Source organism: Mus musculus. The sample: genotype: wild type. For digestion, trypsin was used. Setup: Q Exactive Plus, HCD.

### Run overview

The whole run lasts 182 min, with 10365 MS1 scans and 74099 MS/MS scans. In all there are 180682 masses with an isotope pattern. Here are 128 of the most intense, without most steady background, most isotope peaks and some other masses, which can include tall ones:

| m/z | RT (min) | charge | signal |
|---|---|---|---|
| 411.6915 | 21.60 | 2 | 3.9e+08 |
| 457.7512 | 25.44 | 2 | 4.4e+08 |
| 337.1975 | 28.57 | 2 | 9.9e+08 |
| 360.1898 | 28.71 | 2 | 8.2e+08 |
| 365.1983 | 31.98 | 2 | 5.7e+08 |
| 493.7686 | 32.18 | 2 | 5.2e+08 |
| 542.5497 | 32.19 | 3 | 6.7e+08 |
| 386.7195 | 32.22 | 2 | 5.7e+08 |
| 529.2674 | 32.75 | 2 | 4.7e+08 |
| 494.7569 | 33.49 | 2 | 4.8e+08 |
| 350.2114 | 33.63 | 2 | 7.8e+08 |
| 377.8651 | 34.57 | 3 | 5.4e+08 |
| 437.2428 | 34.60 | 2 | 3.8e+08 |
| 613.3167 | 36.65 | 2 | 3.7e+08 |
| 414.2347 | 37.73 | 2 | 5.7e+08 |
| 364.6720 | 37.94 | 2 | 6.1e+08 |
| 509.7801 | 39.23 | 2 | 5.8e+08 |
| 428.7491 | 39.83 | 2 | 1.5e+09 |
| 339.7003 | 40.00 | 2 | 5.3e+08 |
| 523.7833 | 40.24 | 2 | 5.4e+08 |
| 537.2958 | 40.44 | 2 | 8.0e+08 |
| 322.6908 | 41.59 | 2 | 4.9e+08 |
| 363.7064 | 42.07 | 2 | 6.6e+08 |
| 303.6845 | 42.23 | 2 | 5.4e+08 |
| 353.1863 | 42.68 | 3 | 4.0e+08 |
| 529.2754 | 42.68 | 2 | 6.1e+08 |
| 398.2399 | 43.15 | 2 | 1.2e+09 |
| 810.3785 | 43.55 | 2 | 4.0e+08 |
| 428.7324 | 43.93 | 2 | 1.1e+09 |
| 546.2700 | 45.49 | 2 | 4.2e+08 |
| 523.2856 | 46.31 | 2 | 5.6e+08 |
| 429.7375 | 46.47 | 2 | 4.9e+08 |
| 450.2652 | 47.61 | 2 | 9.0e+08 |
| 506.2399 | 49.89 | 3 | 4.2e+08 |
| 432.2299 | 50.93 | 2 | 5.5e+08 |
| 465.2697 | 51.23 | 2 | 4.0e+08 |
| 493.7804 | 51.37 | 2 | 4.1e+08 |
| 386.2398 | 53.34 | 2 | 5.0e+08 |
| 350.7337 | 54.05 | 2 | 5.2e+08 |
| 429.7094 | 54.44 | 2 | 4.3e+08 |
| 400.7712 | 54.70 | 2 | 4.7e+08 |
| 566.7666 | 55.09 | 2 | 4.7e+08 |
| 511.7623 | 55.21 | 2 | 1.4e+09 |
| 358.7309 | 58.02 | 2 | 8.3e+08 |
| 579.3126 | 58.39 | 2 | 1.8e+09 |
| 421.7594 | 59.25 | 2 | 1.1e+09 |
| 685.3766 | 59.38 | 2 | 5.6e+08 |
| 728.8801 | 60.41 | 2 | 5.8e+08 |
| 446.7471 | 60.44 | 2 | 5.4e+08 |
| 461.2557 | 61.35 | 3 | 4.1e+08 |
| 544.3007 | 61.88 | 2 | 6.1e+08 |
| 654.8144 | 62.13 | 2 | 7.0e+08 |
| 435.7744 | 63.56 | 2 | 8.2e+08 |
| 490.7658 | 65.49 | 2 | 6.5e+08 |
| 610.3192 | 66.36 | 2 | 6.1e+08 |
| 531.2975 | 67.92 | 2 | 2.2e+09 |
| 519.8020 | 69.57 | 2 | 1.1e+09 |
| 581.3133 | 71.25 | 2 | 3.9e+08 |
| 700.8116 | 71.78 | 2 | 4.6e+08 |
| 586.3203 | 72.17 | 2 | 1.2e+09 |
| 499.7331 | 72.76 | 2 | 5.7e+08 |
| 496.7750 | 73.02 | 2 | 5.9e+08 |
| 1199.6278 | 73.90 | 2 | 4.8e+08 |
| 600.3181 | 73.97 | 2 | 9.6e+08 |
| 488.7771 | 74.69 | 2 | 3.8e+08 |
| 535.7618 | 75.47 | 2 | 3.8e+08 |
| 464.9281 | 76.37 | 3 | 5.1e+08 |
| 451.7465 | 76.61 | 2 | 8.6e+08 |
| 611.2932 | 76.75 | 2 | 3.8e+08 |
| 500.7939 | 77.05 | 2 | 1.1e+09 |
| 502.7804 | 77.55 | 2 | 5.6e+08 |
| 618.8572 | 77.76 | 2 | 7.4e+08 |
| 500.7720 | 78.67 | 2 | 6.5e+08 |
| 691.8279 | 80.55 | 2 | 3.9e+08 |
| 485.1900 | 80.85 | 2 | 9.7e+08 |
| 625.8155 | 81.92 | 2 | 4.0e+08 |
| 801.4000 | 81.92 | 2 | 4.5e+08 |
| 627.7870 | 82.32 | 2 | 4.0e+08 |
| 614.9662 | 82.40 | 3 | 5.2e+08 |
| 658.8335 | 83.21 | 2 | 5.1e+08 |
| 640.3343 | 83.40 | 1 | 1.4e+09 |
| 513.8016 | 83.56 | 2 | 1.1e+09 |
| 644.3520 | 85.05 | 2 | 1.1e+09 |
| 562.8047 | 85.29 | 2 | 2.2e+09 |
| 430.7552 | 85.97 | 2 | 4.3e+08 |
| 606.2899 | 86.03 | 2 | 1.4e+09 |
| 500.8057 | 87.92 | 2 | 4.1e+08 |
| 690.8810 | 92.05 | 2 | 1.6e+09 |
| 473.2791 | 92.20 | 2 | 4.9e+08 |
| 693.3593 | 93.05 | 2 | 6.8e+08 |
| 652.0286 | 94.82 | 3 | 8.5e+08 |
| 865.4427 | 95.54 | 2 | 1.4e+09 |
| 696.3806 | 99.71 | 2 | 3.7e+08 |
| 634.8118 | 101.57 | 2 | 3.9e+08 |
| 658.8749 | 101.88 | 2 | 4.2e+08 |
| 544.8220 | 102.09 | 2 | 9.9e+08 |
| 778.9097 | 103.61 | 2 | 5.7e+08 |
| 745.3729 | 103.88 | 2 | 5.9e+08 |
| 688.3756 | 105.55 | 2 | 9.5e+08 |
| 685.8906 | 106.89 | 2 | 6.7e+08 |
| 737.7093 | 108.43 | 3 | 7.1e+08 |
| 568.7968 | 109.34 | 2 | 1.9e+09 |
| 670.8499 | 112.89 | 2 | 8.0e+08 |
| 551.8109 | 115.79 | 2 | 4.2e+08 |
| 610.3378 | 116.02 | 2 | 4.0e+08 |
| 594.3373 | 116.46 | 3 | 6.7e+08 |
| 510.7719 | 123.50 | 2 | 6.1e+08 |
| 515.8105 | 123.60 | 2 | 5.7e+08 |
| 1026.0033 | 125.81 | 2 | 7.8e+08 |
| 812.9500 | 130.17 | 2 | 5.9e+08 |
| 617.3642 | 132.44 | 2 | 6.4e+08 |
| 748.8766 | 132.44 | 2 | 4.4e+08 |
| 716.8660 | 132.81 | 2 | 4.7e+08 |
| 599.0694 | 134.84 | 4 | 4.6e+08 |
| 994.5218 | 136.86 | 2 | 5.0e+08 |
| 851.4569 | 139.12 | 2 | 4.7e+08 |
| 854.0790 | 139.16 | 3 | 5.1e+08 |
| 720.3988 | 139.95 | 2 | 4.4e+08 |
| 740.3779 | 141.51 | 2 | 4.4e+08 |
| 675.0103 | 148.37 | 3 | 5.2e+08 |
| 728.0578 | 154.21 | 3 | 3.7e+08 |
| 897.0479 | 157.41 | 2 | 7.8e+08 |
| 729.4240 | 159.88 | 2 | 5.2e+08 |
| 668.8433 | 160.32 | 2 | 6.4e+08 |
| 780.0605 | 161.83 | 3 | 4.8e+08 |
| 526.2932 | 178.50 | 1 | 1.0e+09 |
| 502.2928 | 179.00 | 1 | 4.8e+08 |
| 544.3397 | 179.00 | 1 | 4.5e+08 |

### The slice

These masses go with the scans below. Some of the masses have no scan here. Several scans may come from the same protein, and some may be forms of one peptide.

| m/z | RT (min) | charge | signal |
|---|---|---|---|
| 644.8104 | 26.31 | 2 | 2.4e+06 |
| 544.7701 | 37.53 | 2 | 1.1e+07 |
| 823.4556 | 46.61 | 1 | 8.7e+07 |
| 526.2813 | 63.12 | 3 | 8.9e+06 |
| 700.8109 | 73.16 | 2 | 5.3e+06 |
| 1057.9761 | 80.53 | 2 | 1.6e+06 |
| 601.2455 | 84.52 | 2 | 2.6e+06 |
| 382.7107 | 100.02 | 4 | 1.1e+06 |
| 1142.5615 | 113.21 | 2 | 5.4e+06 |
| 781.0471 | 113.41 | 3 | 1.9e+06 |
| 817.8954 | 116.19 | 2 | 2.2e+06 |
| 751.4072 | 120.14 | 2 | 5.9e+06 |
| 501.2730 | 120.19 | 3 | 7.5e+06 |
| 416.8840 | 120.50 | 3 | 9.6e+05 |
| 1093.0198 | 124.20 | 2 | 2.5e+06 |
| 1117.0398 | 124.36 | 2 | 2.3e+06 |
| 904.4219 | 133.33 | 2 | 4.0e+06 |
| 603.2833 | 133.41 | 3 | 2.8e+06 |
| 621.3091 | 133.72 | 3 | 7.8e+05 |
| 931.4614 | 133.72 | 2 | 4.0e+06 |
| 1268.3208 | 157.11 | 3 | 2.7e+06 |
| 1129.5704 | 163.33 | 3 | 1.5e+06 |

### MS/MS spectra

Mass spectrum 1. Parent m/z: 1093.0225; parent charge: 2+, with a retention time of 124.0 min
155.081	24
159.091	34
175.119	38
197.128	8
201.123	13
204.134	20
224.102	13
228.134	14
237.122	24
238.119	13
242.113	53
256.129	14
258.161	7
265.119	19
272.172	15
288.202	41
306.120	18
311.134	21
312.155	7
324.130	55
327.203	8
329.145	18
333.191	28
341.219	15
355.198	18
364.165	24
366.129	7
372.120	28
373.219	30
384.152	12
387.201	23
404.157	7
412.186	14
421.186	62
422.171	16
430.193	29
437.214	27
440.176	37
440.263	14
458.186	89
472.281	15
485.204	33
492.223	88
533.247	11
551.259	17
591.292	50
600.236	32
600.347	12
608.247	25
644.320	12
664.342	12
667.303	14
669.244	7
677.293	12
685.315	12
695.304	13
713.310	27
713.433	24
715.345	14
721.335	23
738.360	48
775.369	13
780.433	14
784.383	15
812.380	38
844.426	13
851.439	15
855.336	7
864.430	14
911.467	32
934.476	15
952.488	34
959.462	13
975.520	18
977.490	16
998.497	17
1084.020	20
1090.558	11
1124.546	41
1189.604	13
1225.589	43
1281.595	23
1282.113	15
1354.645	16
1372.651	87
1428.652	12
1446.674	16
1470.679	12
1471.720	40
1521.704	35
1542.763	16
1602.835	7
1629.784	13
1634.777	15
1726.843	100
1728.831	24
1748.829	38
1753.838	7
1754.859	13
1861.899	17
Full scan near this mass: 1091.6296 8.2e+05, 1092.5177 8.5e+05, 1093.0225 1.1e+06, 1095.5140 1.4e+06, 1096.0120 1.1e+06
Marked peaks: 204.134 [y2]; 364.165 [y3]; 421.186 [y4]; 492.223 [y5]; 591.292 [y6]; 738.360 [y7]; 851.439 [y8]; 952.488 [y9]; 1124.546 [y11]; 1225.589 [y12]; 1372.651 [y13]; 1471.720 [y14]; 1542.763 [y15]; 1629.784 [y16]; 1726.843 [y17]; 155.081 [b2]; 242.113 [b3]; 329.145 [b4]; 458.186 [b5]; 713.310 [b8]; 812.380 [b9]; 1446.674 [b15]; 404.157 [y4-NH3]; 721.335 [y7-NH3]; 934.476 [y9-H2O]; 1354.645 [y13-H2O]; 224.102 [b3-H2O]; 311.134 [b4-H2O]; 440.176 [b5-H2O]; 695.304 [b8-H2O]; 1428.652 [b15-H2O]; 430.193 [a5]; 685.315 [a8]; 784.383 [a9]; 228.134 [internal-VAG]; 238.119 [internal-PSA-H2O]; 256.129 [internal-PSA]; 355.198 [internal-PSAV]
Top hit: PGSSEPSAVFTGDTLFVAGC(+57.02)GK with an M+1 precursor
Estimated confidence: 0.90

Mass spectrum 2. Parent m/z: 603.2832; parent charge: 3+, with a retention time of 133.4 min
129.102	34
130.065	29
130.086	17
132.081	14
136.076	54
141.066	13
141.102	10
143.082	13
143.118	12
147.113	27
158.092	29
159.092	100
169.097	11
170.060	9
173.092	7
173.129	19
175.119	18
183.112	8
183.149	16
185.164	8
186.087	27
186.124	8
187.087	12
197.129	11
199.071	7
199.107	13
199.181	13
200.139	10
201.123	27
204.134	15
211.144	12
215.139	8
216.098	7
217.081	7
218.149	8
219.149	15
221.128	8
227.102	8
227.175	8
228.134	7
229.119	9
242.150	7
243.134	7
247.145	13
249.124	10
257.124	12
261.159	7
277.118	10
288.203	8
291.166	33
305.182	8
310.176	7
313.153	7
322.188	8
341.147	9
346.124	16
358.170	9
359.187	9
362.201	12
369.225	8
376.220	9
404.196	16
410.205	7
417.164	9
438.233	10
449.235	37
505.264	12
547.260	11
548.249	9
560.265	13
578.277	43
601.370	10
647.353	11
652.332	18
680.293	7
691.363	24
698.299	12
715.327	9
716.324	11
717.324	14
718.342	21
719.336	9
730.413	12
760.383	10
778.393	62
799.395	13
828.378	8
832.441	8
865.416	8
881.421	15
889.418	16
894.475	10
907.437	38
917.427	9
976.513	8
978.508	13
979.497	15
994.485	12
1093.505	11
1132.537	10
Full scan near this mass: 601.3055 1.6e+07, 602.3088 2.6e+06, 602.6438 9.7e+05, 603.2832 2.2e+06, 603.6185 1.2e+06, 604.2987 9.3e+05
Marked peaks: 147.113 [y1]; 204.134 [y2]; 291.166 [y3]; 362.201 [y4]; 449.235 [y5]; 578.277 [y6]; 691.363 [y7]; 778.393 [y8]; 907.437 [y9]; 547.260 [y10++]; 186.087 [b2]; 257.124 [b3]; 358.170 [b4]; 715.327 [b7]; 129.102 [y1-H2O]; 130.086 [y1-NH3]; 186.124 [y2-H2O]; 173.092 [y4-NH3++]; 560.265 [y6-H2O]; 760.383 [y8-H2O]; 889.418 [y9-H2O]; 717.324 [y13-NH3++]; 341.147 [b4-NH3]; 698.299 [b7-NH3]; 158.092 [a2]; 143.082 [internal-AA]; 173.129 [internal-SL-CO]; 183.112 [internal-SL-H2O]; 199.071 [internal-ES-H2O]; 201.123 [internal-SL]; 215.139 [internal-LE-CO]; 216.098 [internal-ASG]; 217.081 [internal-ES]; 229.119 [internal-DL]; 243.134 [internal-LE]; 346.124 [internal-TED]; 417.164 [internal-ATED]; 159.092 [imm W]
Top hit: NAATEDLWESLESASGK
Estimated confidence: 0.99

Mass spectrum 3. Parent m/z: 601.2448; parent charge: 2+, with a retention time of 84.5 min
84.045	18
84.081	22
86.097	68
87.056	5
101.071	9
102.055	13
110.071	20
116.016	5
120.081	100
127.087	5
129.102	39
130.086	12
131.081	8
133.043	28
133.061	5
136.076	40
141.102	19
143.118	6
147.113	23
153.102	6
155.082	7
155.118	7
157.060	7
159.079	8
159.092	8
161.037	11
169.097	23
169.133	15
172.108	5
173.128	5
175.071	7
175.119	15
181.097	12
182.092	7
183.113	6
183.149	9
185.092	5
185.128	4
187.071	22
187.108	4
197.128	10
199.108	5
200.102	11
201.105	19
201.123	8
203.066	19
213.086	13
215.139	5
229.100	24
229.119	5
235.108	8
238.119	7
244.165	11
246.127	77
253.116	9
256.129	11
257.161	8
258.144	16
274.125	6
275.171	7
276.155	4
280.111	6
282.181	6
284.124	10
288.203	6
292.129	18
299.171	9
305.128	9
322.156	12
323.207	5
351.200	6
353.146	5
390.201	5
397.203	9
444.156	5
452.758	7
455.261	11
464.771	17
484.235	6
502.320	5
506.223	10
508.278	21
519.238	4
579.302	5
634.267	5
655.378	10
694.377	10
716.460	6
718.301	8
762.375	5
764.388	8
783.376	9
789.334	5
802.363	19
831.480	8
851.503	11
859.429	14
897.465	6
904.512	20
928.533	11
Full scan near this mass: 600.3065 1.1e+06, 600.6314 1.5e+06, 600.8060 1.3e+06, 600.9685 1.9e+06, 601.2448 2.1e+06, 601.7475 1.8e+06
Marked peaks: 253.116 [y2]; 292.129 [b2]; 506.223 [b4]; 718.301 [b6]; 789.334 [b7]; 235.108 [y2-H2O]; 84.045 [imm Q-NH3]; 101.071 [imm Q]; 120.081 [imm F]; 133.043 [imm C(cam)]; 136.076 [imm Y]
Top hit: YQVDPDAC(+57.02)FS
Estimated confidence: 0.65

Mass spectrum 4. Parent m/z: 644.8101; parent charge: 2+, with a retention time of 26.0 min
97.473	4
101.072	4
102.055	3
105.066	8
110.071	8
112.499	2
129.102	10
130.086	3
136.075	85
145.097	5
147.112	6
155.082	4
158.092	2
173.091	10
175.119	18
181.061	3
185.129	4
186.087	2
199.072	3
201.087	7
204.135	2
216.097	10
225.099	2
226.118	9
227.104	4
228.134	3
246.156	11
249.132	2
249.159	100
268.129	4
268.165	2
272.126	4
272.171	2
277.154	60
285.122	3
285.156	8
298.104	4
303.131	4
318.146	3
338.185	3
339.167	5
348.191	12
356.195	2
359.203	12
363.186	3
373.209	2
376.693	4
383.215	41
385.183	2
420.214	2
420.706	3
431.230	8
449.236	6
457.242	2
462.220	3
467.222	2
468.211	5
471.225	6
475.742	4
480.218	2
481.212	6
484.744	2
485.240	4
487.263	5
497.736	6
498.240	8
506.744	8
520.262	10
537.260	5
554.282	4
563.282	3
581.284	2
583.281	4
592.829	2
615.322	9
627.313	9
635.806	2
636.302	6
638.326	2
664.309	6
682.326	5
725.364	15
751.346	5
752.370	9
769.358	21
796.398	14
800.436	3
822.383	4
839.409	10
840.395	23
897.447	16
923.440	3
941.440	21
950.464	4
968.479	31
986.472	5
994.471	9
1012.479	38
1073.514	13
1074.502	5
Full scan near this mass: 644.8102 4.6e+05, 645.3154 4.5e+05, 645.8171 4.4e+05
Marked peaks: 175.119 [y1]; 359.203 [y3]; 487.263 [y4]; 615.322 [y5]; 752.370 [y6]; 376.693 [y6++]; 839.409 [y7]; 420.214 [y7++]; 986.472 [y8]; 1073.514 [y9]; 537.260 [y9++]; 216.097 [b2]; 303.131 [b3]; 158.092 [y1-NH3]; 822.383 [y7-NH3]; 968.479 [y8-H2O]; 484.744 [y8-H2O++]; 199.072 [b2-NH3]; 285.122 [b3-H2O]; 635.806 [p-H2O++]; 636.302 [p-NH3++]; 101.072 [imm Q]; 110.071 [imm H]
Top hit: SQSFSHQQPSR
Estimated confidence: 0.90

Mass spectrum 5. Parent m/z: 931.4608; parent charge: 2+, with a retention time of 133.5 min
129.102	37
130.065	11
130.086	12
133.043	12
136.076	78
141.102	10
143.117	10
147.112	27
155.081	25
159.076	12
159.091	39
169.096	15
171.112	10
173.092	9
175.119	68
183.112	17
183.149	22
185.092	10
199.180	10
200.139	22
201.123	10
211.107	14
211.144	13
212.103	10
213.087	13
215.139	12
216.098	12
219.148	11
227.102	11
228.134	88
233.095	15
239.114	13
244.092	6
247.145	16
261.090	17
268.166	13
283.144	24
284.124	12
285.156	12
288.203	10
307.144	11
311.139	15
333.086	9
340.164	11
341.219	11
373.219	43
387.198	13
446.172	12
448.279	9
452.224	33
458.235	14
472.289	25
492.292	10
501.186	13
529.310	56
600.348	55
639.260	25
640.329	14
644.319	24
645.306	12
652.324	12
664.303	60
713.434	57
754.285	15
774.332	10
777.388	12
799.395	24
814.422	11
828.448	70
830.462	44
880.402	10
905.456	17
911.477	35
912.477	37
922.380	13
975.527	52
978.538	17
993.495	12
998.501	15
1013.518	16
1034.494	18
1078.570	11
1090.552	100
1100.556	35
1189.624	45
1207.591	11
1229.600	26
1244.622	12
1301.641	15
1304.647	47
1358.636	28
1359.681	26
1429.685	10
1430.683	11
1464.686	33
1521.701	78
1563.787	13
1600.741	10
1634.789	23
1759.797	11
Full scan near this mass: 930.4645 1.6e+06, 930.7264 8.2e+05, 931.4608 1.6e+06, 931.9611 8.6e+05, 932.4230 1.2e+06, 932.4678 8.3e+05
Marked peaks: 175.119 [y1]; 288.203 [y2]; 472.289 [y4]; 529.310 [y5]; 600.348 [y6]; 713.434 [y7]; 975.527 [y9]; 1090.552 [y10]; 1189.624 [y11]; 1304.647 [y12]; 1464.686 [y13]; 1521.701 [y14]; 1634.789 [y15]; 228.134 [b2]; 341.219 [b3]; 644.319 [y12-NH3++]; 211.107 [b2-NH3]; 200.139 [a2]; 285.156 [internal-NLG]; 333.086 [internal-GC(+57.02)D]; 446.172 [internal-LGC(+57.02)D]; 133.043 [imm C(cam)]
Top hit: INLGC(+57.02)DVDFDIAGPSIR
Estimated confidence: 0.99

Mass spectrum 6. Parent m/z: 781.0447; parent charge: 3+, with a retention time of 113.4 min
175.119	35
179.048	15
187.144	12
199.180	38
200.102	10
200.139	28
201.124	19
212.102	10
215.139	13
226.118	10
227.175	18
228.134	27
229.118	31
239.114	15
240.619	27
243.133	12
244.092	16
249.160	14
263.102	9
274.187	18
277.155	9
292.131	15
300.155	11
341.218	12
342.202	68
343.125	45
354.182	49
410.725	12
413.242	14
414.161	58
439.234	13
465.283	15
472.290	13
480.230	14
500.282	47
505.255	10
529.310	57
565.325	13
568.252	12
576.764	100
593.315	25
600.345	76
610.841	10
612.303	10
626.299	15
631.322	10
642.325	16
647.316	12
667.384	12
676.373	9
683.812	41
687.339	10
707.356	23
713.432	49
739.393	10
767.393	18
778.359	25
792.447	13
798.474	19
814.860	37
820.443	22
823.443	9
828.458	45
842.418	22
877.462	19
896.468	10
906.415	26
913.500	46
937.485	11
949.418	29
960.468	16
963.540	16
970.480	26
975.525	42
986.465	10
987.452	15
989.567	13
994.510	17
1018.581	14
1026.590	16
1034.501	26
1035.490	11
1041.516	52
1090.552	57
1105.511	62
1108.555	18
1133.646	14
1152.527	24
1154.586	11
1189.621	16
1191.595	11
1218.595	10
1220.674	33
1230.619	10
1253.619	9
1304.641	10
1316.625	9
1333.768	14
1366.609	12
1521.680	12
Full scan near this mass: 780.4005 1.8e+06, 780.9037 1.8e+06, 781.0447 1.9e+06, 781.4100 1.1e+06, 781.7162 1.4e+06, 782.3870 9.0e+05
Marked peaks: 175.119 [y1]; 472.290 [y4]; 529.310 [y5]; 600.345 [y6]; 713.432 [y7]; 828.458 [y8]; 975.525 [y9]; 1090.552 [y10]; 1189.621 [y11]; 1304.641 [y12]; 480.230 [b3]; 240.619 [b3++]; 593.315 [b4]; 707.356 [b5]; 354.182 [b5++]; 820.443 [b6]; 410.725 [b6++]; 877.462 [b7]; 439.234 [b7++]; 1152.527 [b9]; 576.764 [b9++]; 626.299 [b10++]; 1366.609 [b11]; 683.812 [b11++]; 814.860 [b13++]; 228.134 [y4-NH3++]; 568.252 [b9-NH3++]; 565.325 [a4]; 792.447 [a6]; 226.118 [internal-AGP]; 300.155 [internal-DIA]; 341.218 [internal-INL]
Top hit: REH(+57.02)INLGC(+57.02)DVDFDIAGPSIR
Estimated confidence: 0.20
Could also be: (+57.02)-REHINLGC(+57.02)DVDFDIAGPSIR (confidence 0.15)
Positional isomers that this scan does not fully resolve.

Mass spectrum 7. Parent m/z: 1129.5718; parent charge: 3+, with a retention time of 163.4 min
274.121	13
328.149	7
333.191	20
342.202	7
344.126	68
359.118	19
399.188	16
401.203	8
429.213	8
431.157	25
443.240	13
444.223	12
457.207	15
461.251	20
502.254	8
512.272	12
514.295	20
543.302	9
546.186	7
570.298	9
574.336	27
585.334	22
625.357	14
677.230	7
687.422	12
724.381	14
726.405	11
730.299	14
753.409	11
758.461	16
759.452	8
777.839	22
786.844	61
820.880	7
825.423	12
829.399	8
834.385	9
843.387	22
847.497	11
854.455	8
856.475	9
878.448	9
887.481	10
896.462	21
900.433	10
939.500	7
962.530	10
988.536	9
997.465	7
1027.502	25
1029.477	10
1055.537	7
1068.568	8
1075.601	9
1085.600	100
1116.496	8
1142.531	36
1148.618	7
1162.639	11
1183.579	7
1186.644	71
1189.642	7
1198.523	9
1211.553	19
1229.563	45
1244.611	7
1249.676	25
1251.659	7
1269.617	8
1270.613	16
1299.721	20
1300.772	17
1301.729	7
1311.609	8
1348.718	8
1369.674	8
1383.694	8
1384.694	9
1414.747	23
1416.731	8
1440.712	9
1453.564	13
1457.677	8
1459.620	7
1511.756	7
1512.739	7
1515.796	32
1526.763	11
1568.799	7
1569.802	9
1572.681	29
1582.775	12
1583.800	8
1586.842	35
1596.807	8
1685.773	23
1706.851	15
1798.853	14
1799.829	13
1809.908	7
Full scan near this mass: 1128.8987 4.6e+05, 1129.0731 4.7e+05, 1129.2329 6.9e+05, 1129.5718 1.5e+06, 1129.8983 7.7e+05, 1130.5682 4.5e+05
Marked peaks: 333.191 [y2]; 461.251 [y3]; 574.336 [y4]; 687.422 [y5]; 758.461 [y6]; 988.536 [y8]; 1085.600 [y9]; 543.302 [y9++]; 1186.644 [y10]; 1299.721 [y11]; 1414.747 [y12]; 1515.796 [y13]; 1586.842 [y14]; 274.121 [b2]; 724.381 [b6]; 825.423 [b7]; 896.462 [b8]; 1027.502 [b9]; 1142.531 [b10]; 1229.563 [b11]; 1457.677 [b13]; 1572.681 [b14]; 786.844 [b14++]; 1685.773 [b15]; 843.387 [b15++]; 1798.853 [b16]; 1526.763 [b28++]; 443.240 [y3-H2O]; 444.223 [y3-NH3]; 1068.568 [y9-NH3]; 1569.802 [y14-NH3]; 1440.712 [y26-NH3++]; 878.448 [b8-H2O]; 1211.553 [b11-H2O]; 777.839 [b14-H2O++]; 834.385 [b15-H2O++]; 328.149 [internal-PTE]; 342.202 [internal-DLI]; 344.126 [internal-PMD]; 399.188 [internal-PTEA]; 401.203 [internal-IATN(+0.98)]; 431.157 [internal-MDSP]; 457.207 [internal-PMDL]; 512.272 [internal-PTEAL]; 570.298 [internal-PMDLI]; 625.357 [internal-PTEALL]
Top hit: IC(+57.02)TLVHTAMDSPMDLIATN(+0.98)ITPTEALLQWK with an M+2 precursor
Estimated confidence: 0.90

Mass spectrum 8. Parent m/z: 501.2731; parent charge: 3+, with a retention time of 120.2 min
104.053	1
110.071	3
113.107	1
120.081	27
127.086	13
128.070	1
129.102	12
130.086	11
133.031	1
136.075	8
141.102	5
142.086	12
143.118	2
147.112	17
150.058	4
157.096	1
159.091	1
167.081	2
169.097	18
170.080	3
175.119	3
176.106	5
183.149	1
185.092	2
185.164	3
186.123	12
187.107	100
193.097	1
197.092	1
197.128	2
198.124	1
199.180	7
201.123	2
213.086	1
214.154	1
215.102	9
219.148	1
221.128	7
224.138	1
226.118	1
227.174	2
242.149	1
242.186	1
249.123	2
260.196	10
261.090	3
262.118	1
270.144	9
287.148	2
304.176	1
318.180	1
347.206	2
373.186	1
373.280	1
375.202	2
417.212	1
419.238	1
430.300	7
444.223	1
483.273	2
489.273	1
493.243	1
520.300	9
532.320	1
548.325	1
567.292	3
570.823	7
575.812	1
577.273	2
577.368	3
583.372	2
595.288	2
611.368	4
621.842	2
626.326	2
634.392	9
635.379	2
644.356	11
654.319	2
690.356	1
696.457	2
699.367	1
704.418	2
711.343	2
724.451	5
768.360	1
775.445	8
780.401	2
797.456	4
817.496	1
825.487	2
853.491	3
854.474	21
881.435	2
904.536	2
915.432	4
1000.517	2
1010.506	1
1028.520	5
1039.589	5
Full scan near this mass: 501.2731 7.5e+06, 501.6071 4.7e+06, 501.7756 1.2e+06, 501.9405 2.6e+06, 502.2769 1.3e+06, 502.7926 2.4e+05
Marked peaks: 147.112 [y1]; 260.196 [y2]; 373.280 [y3]; 430.300 [y4]; 577.368 [y5]; 634.392 [y6]; 797.456 [y7]; 854.474 [y8]; 1039.589 [y9]; 520.300 [y9++]; 570.823 [y10++]; 644.356 [y11++]; 215.102 [b2]; 129.102 [y1-H2O]; 130.086 [y1-NH3]; 242.186 [y2-H2O]; 197.092 [b2-H2O]; 187.107 [a2]; 199.180 [internal-LI-CO]; 221.128 [internal-FT-CO]; 227.174 [internal-LI]; 249.123 [internal-FT]; 262.118 [internal-GFG]; 318.180 [internal-FGL]; 375.202 [internal-GFGL]; 120.081 [imm F]; 136.075 [imm Y]
Top hit: DVFTK(+57.02)GYGFGLIK
Estimated confidence: 0.90

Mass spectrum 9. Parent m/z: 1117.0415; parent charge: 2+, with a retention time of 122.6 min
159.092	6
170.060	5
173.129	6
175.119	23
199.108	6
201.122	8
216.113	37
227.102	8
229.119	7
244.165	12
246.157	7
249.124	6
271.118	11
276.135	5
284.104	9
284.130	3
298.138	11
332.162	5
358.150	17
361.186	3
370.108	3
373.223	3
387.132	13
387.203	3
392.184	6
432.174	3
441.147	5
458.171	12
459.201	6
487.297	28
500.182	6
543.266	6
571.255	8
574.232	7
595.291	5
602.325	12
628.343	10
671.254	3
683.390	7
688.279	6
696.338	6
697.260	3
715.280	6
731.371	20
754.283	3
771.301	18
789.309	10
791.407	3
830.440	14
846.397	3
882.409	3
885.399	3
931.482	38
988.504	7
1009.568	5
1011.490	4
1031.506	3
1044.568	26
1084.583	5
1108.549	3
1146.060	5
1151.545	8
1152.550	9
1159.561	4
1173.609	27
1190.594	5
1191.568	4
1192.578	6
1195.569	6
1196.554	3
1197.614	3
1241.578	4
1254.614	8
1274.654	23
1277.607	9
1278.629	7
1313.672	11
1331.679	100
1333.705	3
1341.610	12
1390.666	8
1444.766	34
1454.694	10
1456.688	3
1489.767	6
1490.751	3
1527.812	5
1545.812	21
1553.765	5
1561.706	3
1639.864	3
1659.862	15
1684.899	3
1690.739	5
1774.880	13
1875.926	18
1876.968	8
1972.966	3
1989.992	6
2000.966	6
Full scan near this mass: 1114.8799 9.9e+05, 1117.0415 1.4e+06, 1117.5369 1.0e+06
Marked peaks: 175.119 [y1]; 246.157 [y2]; 487.297 [y4]; 602.325 [y5]; 731.371 [y6]; 830.440 [y7]; 931.482 [y8]; 1044.568 [y9]; 1173.609 [y10]; 1274.654 [y11]; 1331.679 [y12]; 1444.766 [y13]; 1545.812 [y14]; 1659.862 [y15]; 1774.880 [y16]; 1875.926 [y17]; 1989.992 [y18]; 358.150 [b2]; 459.201 [b3]; 574.232 [b4]; 688.279 [b5]; 789.309 [b6]; 1313.672 [y12-H2O]; 1527.812 [y14-H2O]; 1972.966 [y18-NH3]; 671.254 [b5-NH3]; 771.301 [b6-H2O]; 216.113 [a1]; 173.129 [internal-TV-CO]; 201.122 [internal-TV]; 229.119 [internal-VE]; 432.174 [internal-TDNT]; 159.092 [imm W]
Top hit: (+57.02)-WNTDNTLGTEITVEDQLAR
Estimated confidence: 0.85

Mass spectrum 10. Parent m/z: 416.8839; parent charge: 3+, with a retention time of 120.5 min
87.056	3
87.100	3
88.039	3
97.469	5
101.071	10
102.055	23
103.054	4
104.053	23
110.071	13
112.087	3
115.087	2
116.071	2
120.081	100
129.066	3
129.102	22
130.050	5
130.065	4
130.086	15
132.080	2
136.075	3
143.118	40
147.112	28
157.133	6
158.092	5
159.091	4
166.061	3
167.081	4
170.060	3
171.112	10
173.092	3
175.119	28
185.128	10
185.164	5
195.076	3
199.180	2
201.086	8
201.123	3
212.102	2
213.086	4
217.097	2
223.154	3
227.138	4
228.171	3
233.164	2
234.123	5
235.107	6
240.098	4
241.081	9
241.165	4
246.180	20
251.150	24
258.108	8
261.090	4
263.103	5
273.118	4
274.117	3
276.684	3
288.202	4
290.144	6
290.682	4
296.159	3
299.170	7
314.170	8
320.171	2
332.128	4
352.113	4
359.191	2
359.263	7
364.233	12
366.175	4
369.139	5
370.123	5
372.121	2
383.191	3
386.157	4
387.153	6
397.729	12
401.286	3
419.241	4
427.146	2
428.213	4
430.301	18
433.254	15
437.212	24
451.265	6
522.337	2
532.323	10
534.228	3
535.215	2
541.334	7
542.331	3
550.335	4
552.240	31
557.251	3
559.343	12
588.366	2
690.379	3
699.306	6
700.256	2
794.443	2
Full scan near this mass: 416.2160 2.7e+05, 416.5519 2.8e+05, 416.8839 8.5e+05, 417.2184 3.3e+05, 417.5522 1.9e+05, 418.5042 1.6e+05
Marked peaks: 175.119 [y1]; 290.144 [y2]; 437.212 [y3]; 552.240 [y4]; 699.306 [y5]; 251.150 [b2]; 364.233 [b3]; 451.265 [b4]; 550.335 [b5]; 158.092 [y1-NH3]; 273.118 [y2-NH3]; 534.228 [y4-H2O]; 535.215 [y4-NH3]; 433.254 [b4-H2O]; 532.323 [b5-H2O]; 223.154 [a2]; 522.337 [a5]; 88.039 [imm D]; 110.071 [imm H]; 112.087 [imm R-NH3]; 120.081 [imm F]
Top hit: LHLSVFDFDR
Estimated confidence: 0.99

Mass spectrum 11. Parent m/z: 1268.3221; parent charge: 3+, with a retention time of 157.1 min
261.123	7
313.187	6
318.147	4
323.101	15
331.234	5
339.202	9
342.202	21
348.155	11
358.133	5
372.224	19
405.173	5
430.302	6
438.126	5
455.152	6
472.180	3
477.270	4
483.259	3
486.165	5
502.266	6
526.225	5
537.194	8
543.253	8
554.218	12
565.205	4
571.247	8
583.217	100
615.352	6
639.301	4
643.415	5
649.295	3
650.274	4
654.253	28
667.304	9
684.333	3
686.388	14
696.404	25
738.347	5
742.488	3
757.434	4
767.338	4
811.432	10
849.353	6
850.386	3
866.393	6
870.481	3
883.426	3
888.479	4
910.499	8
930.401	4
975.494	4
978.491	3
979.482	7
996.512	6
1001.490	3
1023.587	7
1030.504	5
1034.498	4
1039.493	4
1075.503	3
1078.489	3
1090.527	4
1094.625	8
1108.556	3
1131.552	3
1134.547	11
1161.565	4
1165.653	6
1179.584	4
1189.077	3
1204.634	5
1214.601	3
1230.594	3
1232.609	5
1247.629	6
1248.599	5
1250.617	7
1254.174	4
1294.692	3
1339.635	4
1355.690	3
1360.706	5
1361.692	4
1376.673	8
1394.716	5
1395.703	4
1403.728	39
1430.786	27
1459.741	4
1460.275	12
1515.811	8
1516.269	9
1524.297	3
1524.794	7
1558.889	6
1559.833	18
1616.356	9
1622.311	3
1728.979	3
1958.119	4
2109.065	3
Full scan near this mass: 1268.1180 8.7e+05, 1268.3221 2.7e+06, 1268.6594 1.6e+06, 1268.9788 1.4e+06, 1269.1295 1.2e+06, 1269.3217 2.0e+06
Marked peaks: 331.234 [y3]; 430.302 [y4]; 643.415 [y6]; 742.488 [y7]; 1430.786 [y13]; 1558.889 [y14]; 1728.979 [y16]; 1958.119 [y18]; 1204.634 [y22++]; 1254.174 [y23++]; 1403.728 [y26++]; 1460.275 [y27++]; 1524.297 [y28++]; 1559.833 [y29++]; 1616.356 [y30++]; 358.133 [b3]; 472.180 [b5]; 571.247 [b6]; 684.333 [b7]; 883.426 [b9]; 996.512 [b10]; 1515.811 [y28-NH3++]; 455.152 [b5-NH3]; 554.218 [b6-NH3]; 667.304 [b7-NH3]; 738.347 [b8-NH3]; 866.393 [b9-NH3]; 978.491 [b10-H2O]; 979.482 [b10-NH3]; 1376.673 [b14-H2O]; 543.253 [a6]; 313.187 [internal-IAQ]; 339.202 [internal-QLP]; 1524.794 [y28++ isotope]
Top hit: NNEGGVIAQLPSDVTSFN(+0.98)QTGLKPGEEYIVNVVALK with an M+1 precursor
Estimated confidence: 0.80
Could also be: NNEGGVIAQLPSDVTSFNQ(+0.98)TGLKPGEEYIVNVVALK with an M+1 precursor (confidence 0.10)

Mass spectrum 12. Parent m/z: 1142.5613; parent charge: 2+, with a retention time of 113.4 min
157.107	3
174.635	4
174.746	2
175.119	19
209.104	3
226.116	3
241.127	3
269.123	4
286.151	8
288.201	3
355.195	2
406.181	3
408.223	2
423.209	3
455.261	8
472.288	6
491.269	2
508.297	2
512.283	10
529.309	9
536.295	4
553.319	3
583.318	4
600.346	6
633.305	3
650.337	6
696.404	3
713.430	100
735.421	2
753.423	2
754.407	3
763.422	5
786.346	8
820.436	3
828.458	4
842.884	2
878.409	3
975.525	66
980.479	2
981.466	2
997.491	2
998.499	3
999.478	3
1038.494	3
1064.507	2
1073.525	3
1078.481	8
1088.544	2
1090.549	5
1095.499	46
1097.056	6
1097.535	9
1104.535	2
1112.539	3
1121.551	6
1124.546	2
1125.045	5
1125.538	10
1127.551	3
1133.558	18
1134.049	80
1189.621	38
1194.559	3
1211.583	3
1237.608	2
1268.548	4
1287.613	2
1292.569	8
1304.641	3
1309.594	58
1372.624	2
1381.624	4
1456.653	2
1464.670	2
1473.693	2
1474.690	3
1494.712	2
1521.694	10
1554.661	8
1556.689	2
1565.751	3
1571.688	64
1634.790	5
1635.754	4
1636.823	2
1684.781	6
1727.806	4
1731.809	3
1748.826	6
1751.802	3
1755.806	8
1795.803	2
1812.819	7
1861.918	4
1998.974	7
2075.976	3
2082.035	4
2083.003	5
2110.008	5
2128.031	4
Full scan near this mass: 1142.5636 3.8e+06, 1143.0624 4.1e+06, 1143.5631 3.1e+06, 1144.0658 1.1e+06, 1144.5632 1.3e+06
Relative to scan 5, the neutral mass is about 422.20 Da heavier. Shared peaks include scan 5's y7, y9, y10, y11, y12, y13, y14 and y15. Moved by the same mass: scan 5's b2 to 650.337 (b5 here), b3 to 763.422 (b6 here).
Marked peaks: 175.119 [y1]; 288.201 [y2]; 472.288 [y4]; 529.309 [y5]; 600.346 [y6]; 713.430 [y7]; 828.458 [y8]; 975.525 [y9]; 1090.549 [y10]; 1189.621 [y11]; 1304.641 [y12]; 1464.670 [y13]; 1521.694 [y14]; 1634.790 [y15]; 1748.826 [y16]; 1861.918 [y17]; 1998.974 [y18]; 2128.031 [y19]; 1064.507 [y19++]; 286.151 [b2]; 423.209 [b3]; 536.295 [b4]; 650.337 [b5]; 763.422 [b6]; 820.436 [b7]; 980.479 [b8]; 1095.499 [b9]; 1194.559 [b10]; 1309.594 [b11]; 1456.653 [b12]; 1571.688 [b13]; 786.346 [b13++]; 1684.781 [b14]; 842.884 [b14++]; 1755.806 [b15]; 878.409 [b15++]; 1812.819 [b16]; 2110.008 [b19]; 157.107 [y1-H2O]; 455.261 [y4-NH3]; 512.283 [y5-NH3]; 583.318 [y6-NH3]; 696.404 [y7-NH3]; 1073.525 [y10-NH3]; 1287.613 [y12-NH3]; 1731.809 [y16-NH3]; 269.123 [b2-NH3]; 406.181 [b3-NH3]; 633.305 [b5-NH3]; 1078.481 [b9-NH3]; 1292.569 [b11-NH3]; 1554.661 [b13-NH3]; 1795.803 [b16-NH3]; 508.297 [a4]; 735.421 [a6]; 1727.806 [a15]; 1133.558 [p-H2O++]; 1134.049 [p-NH3++]; 226.116 [internal-AGP]; 355.195 [internal-GPSI]
Top hit: REHINLGC(+57.02)DVDFDIAGPSIR
Estimated confidence: 0.99

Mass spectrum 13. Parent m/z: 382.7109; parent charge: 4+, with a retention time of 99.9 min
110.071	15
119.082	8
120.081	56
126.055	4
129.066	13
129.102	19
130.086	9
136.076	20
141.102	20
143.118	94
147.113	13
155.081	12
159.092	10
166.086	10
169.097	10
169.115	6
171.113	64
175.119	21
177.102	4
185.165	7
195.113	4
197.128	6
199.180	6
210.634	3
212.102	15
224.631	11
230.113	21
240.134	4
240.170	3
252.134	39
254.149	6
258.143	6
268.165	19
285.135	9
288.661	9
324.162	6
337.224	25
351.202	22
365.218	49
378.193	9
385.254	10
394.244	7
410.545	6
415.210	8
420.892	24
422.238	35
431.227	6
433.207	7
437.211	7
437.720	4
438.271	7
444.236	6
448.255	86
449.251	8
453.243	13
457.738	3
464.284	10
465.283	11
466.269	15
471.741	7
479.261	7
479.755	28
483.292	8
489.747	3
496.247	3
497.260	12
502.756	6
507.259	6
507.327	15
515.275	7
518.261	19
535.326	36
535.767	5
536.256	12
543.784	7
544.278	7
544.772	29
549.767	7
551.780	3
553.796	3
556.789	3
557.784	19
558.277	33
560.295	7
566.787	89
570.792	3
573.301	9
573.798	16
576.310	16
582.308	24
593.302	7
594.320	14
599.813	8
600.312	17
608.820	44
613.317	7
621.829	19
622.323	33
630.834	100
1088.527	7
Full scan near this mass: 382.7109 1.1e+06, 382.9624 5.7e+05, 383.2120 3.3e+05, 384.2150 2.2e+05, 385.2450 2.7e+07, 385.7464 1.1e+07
Marked peaks: -
Top hit: unassigned

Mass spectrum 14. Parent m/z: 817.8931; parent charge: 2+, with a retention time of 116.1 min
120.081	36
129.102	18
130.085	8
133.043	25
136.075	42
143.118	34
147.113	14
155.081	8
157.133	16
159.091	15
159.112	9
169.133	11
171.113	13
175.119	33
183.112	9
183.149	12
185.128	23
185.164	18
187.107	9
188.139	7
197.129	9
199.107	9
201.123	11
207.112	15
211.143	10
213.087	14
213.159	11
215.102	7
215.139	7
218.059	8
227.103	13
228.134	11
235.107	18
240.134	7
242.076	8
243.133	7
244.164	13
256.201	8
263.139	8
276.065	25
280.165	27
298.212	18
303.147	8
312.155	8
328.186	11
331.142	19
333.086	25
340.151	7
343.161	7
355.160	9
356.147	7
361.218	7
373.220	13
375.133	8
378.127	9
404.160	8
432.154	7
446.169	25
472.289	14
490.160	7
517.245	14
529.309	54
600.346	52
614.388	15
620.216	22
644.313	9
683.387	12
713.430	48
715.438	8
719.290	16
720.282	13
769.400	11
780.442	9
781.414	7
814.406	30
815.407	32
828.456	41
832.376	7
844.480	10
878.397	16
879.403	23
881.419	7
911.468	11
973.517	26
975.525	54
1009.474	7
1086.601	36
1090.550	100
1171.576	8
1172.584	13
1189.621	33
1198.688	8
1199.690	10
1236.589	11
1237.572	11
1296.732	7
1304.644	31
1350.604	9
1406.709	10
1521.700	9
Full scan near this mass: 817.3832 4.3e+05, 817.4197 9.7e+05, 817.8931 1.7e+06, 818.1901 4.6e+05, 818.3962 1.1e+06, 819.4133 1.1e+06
Against scan 5, the neutral mass is about 227.14 Da lighter. Recurring here: that scan's y5, y6, y7, y9, y10, y11, y12 and y14.
Marked peaks: 175.119 [y1]; 472.289 [y4]; 529.309 [y5]; 600.346 [y6]; 713.430 [y7]; 828.456 [y8]; 975.525 [y9]; 1090.550 [y10]; 1189.621 [y11]; 1304.644 [y12]; 1521.700 [y14]; 171.113 [b2]; 331.142 [b3]; 446.169 [b4]; 1172.584 [y11-NH3]; 644.313 [y12-NH3++]; 143.118 [a2]; 303.147 [a3]; 333.086 [internal-GC(+57.02)D]; 375.133 [internal-C(+57.02)DV]; 378.127 [internal-DFD]; 432.154 [internal-GC(+57.02)DV]; 490.160 [internal-C(+57.02)DVD]; 120.081 [imm F]; 133.043 [imm C(cam)]
Top hit: LGC(+57.02)DVDFDIAGPSIR
Estimated confidence: 0.99

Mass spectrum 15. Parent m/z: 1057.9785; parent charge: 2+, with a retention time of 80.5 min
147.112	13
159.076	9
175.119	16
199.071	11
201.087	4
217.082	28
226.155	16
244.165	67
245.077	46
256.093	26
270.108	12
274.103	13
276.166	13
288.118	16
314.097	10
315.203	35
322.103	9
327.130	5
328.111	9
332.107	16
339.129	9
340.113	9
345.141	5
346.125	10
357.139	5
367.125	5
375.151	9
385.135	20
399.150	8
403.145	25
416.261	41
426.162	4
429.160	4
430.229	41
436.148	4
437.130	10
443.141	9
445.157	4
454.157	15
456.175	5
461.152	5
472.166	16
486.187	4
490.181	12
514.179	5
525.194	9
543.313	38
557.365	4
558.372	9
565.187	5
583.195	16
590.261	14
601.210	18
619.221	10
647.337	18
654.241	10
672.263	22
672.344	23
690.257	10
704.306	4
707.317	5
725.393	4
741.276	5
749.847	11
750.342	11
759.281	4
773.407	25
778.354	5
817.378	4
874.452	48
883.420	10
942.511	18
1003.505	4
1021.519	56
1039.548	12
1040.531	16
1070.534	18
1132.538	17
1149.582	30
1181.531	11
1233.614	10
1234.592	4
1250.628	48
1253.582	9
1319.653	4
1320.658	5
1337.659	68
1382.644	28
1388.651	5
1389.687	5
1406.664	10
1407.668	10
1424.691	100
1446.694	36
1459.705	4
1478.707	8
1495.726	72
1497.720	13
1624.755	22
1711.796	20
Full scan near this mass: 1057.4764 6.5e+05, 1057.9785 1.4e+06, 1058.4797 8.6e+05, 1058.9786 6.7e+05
Marked peaks: 147.112 [y1]; 244.165 [y2]; 315.203 [y3]; 430.229 [y4]; 543.313 [y5]; 773.407 [y7]; 874.452 [y8]; 1021.519 [y9]; 1149.582 [y10]; 1250.628 [y11]; 1337.659 [y12]; 1424.691 [y13]; 1495.726 [y14]; 1624.755 [y15]; 1711.796 [y16]; 159.076 [b2]; 274.103 [b3]; 403.145 [b4]; 490.181 [b5]; 619.221 [b6]; 690.257 [b7]; 226.155 [y2-H2O]; 1003.505 [y9-H2O]; 1319.653 [y12-H2O]; 1407.668 [y13-NH3]; 1478.707 [y14-NH3]; 256.093 [b3-H2O]; 385.135 [b4-H2O]; 472.166 [b5-H2O]; 601.210 [b6-H2O]; 759.281 [b8-H2O]; 375.151 [a4]; 199.071 [internal-TN(+0.98)-H2O]; 201.087 [internal-EA]; 217.082 [internal-TN(+0.98)]; 245.077 [internal-N(+0.98)E]; 270.108 [internal-SEA-H2O]; 288.118 [internal-SEA]; 314.097 [internal-N(+0.98)ES-H2O]; 328.111 [internal-TN(+0.98)E-H2O]; 332.107 [internal-N(+0.98)ES]; 346.125 [internal-TN(+0.98)E]; 461.152 [internal-N(+0.98)ESE]; 1320.658 [y12-H2O isotope]
Top hit: GTN(+0.98)ESEASSTQFTTEIDAPK with an M+1 precursor
Estimated confidence: 0.90

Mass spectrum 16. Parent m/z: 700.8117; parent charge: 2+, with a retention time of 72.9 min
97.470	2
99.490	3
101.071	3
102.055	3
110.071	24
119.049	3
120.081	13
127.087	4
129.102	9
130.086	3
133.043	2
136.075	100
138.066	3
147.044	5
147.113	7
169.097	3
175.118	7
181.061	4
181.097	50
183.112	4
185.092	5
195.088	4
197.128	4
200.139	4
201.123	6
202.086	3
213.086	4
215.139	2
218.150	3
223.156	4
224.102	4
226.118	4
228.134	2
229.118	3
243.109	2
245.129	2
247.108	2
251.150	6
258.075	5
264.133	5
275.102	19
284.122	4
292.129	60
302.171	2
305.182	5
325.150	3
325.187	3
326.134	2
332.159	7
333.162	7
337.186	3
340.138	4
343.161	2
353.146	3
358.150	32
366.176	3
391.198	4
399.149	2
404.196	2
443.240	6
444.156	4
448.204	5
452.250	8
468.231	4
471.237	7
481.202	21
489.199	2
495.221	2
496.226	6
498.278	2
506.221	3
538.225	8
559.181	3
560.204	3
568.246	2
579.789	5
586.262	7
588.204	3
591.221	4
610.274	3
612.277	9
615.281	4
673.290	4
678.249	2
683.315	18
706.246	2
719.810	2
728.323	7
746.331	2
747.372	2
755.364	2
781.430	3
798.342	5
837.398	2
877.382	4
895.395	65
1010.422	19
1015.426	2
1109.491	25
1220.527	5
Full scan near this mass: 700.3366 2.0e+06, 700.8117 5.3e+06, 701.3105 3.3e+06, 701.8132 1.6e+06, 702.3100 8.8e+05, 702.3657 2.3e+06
Marked peaks: 147.113 [y1]; 218.150 [y2]; 305.182 [y3]; 452.250 [y4]; 612.277 [y5]; 683.315 [y6]; 798.342 [y7]; 895.395 [y8]; 448.204 [y8++]; 1010.422 [y9]; 1109.491 [y10]; 292.129 [b2]; 391.198 [b3]; 506.221 [b4]; 129.102 [y1-H2O]; 130.086 [y1-NH3]; 200.139 [y2-H2O]; 201.123 [y2-NH3]; 877.382 [y8-H2O]; 1220.527 [y11-NH3]; 610.274 [y11-H2O++]; 275.102 [b2-NH3]; 489.199 [b4-NH3]; 264.133 [a2]; 185.092 [internal-DP-CO]; 213.086 [internal-DP]; 228.134 [internal-QV]; 284.122 [internal-PDA]; 343.161 [internal-QVD]; 399.149 [internal-DPDA]; 444.156 [internal-PDAC(+57.02)]; 591.221 [internal-PDAC(+57.02)F]; 101.071 [imm Q]; 120.081 [imm F]; 133.043 [imm C(cam)]; 136.075 [imm Y]
Top hit: YQVDPDAC(+57.02)FSAK
Estimated confidence: 0.99

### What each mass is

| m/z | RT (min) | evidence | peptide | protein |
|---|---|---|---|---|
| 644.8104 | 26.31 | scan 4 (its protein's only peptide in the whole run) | SQSFSHQQPSR | Trappc14 (rests on one peptide) |
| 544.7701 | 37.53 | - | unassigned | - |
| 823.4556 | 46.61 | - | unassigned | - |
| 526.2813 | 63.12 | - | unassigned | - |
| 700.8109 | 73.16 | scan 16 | YQVDPDAC(+57.02)FSAK | Vdac1 |
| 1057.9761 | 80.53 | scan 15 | GTN(+0.98)ESEASSTQFTTEIDAPK with an M+1 precursor | Tnr |
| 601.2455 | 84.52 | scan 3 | YQVDPDAC(+57.02)FS (uncertain) | Vdac1, if the peptide is right |
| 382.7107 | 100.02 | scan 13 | unassigned | - |
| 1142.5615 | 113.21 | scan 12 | REHINLGC(+57.02)DVDFDIAGPSIR | Vdac1 |
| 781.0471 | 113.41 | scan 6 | REH(+57.02)INLGC(+57.02)DVDFDIAGPSIR (only a guess) | Vdac1, if the peptide is right |
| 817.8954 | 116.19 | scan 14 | LGC(+57.02)DVDFDIAGPSIR | Vdac1 |
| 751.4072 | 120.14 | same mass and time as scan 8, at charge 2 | DVFTK(+57.02)GYGFGLIK | Vdac1 |
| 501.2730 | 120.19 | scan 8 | DVFTK(+57.02)GYGFGLIK | Vdac1 |
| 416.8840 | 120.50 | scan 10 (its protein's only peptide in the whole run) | LHLSVFDFDR | Syt6 (rests on one peptide) |
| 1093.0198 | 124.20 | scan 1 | PGSSEPSAVFTGDTLFVAGC(+57.02)GK with an M+1 precursor | Hagh |
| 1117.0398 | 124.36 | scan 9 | (+57.02)-WNTDNTLGTEITVEDQLAR | Vdac1 |
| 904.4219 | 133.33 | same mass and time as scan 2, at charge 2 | NAATEDLWESLESASGK | Npepps |
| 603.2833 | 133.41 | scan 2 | NAATEDLWESLESASGK | Npepps |
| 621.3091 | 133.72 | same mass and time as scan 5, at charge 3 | INLGC(+57.02)DVDFDIAGPSIR | Vdac1 |
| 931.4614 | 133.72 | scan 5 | INLGC(+57.02)DVDFDIAGPSIR | Vdac1 |
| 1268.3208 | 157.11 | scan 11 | NNEGGVIAQLPSDVTSFN(+0.98)QTGLKPGEEYIVNVVALK with an M+1 precursor (uncertain) | Tnr |
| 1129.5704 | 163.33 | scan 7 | IC(+57.02)TLVHTAMDSPMDLIATN(+0.98)ITPTEALLQWK with an M+2 precursor | Tnr |

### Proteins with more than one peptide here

- Scans 5, 8, 9, 12, 14 and 16: 6 peptides of Non-selective voltage-gated ion channel VDAC1 (Vdac1, Q60932). These scans cover residues 29-41, 88-106, 133-152 and 238-249 of its 296 residues. Scans 3 and 6 may belong here too.
- Scans 7, 11 and 15: 3 peptides of Tenascin-R (Tnr, Q8BYI9). These scans cover residues 453-488, 579-598 and 945-974 of its 1358 residues.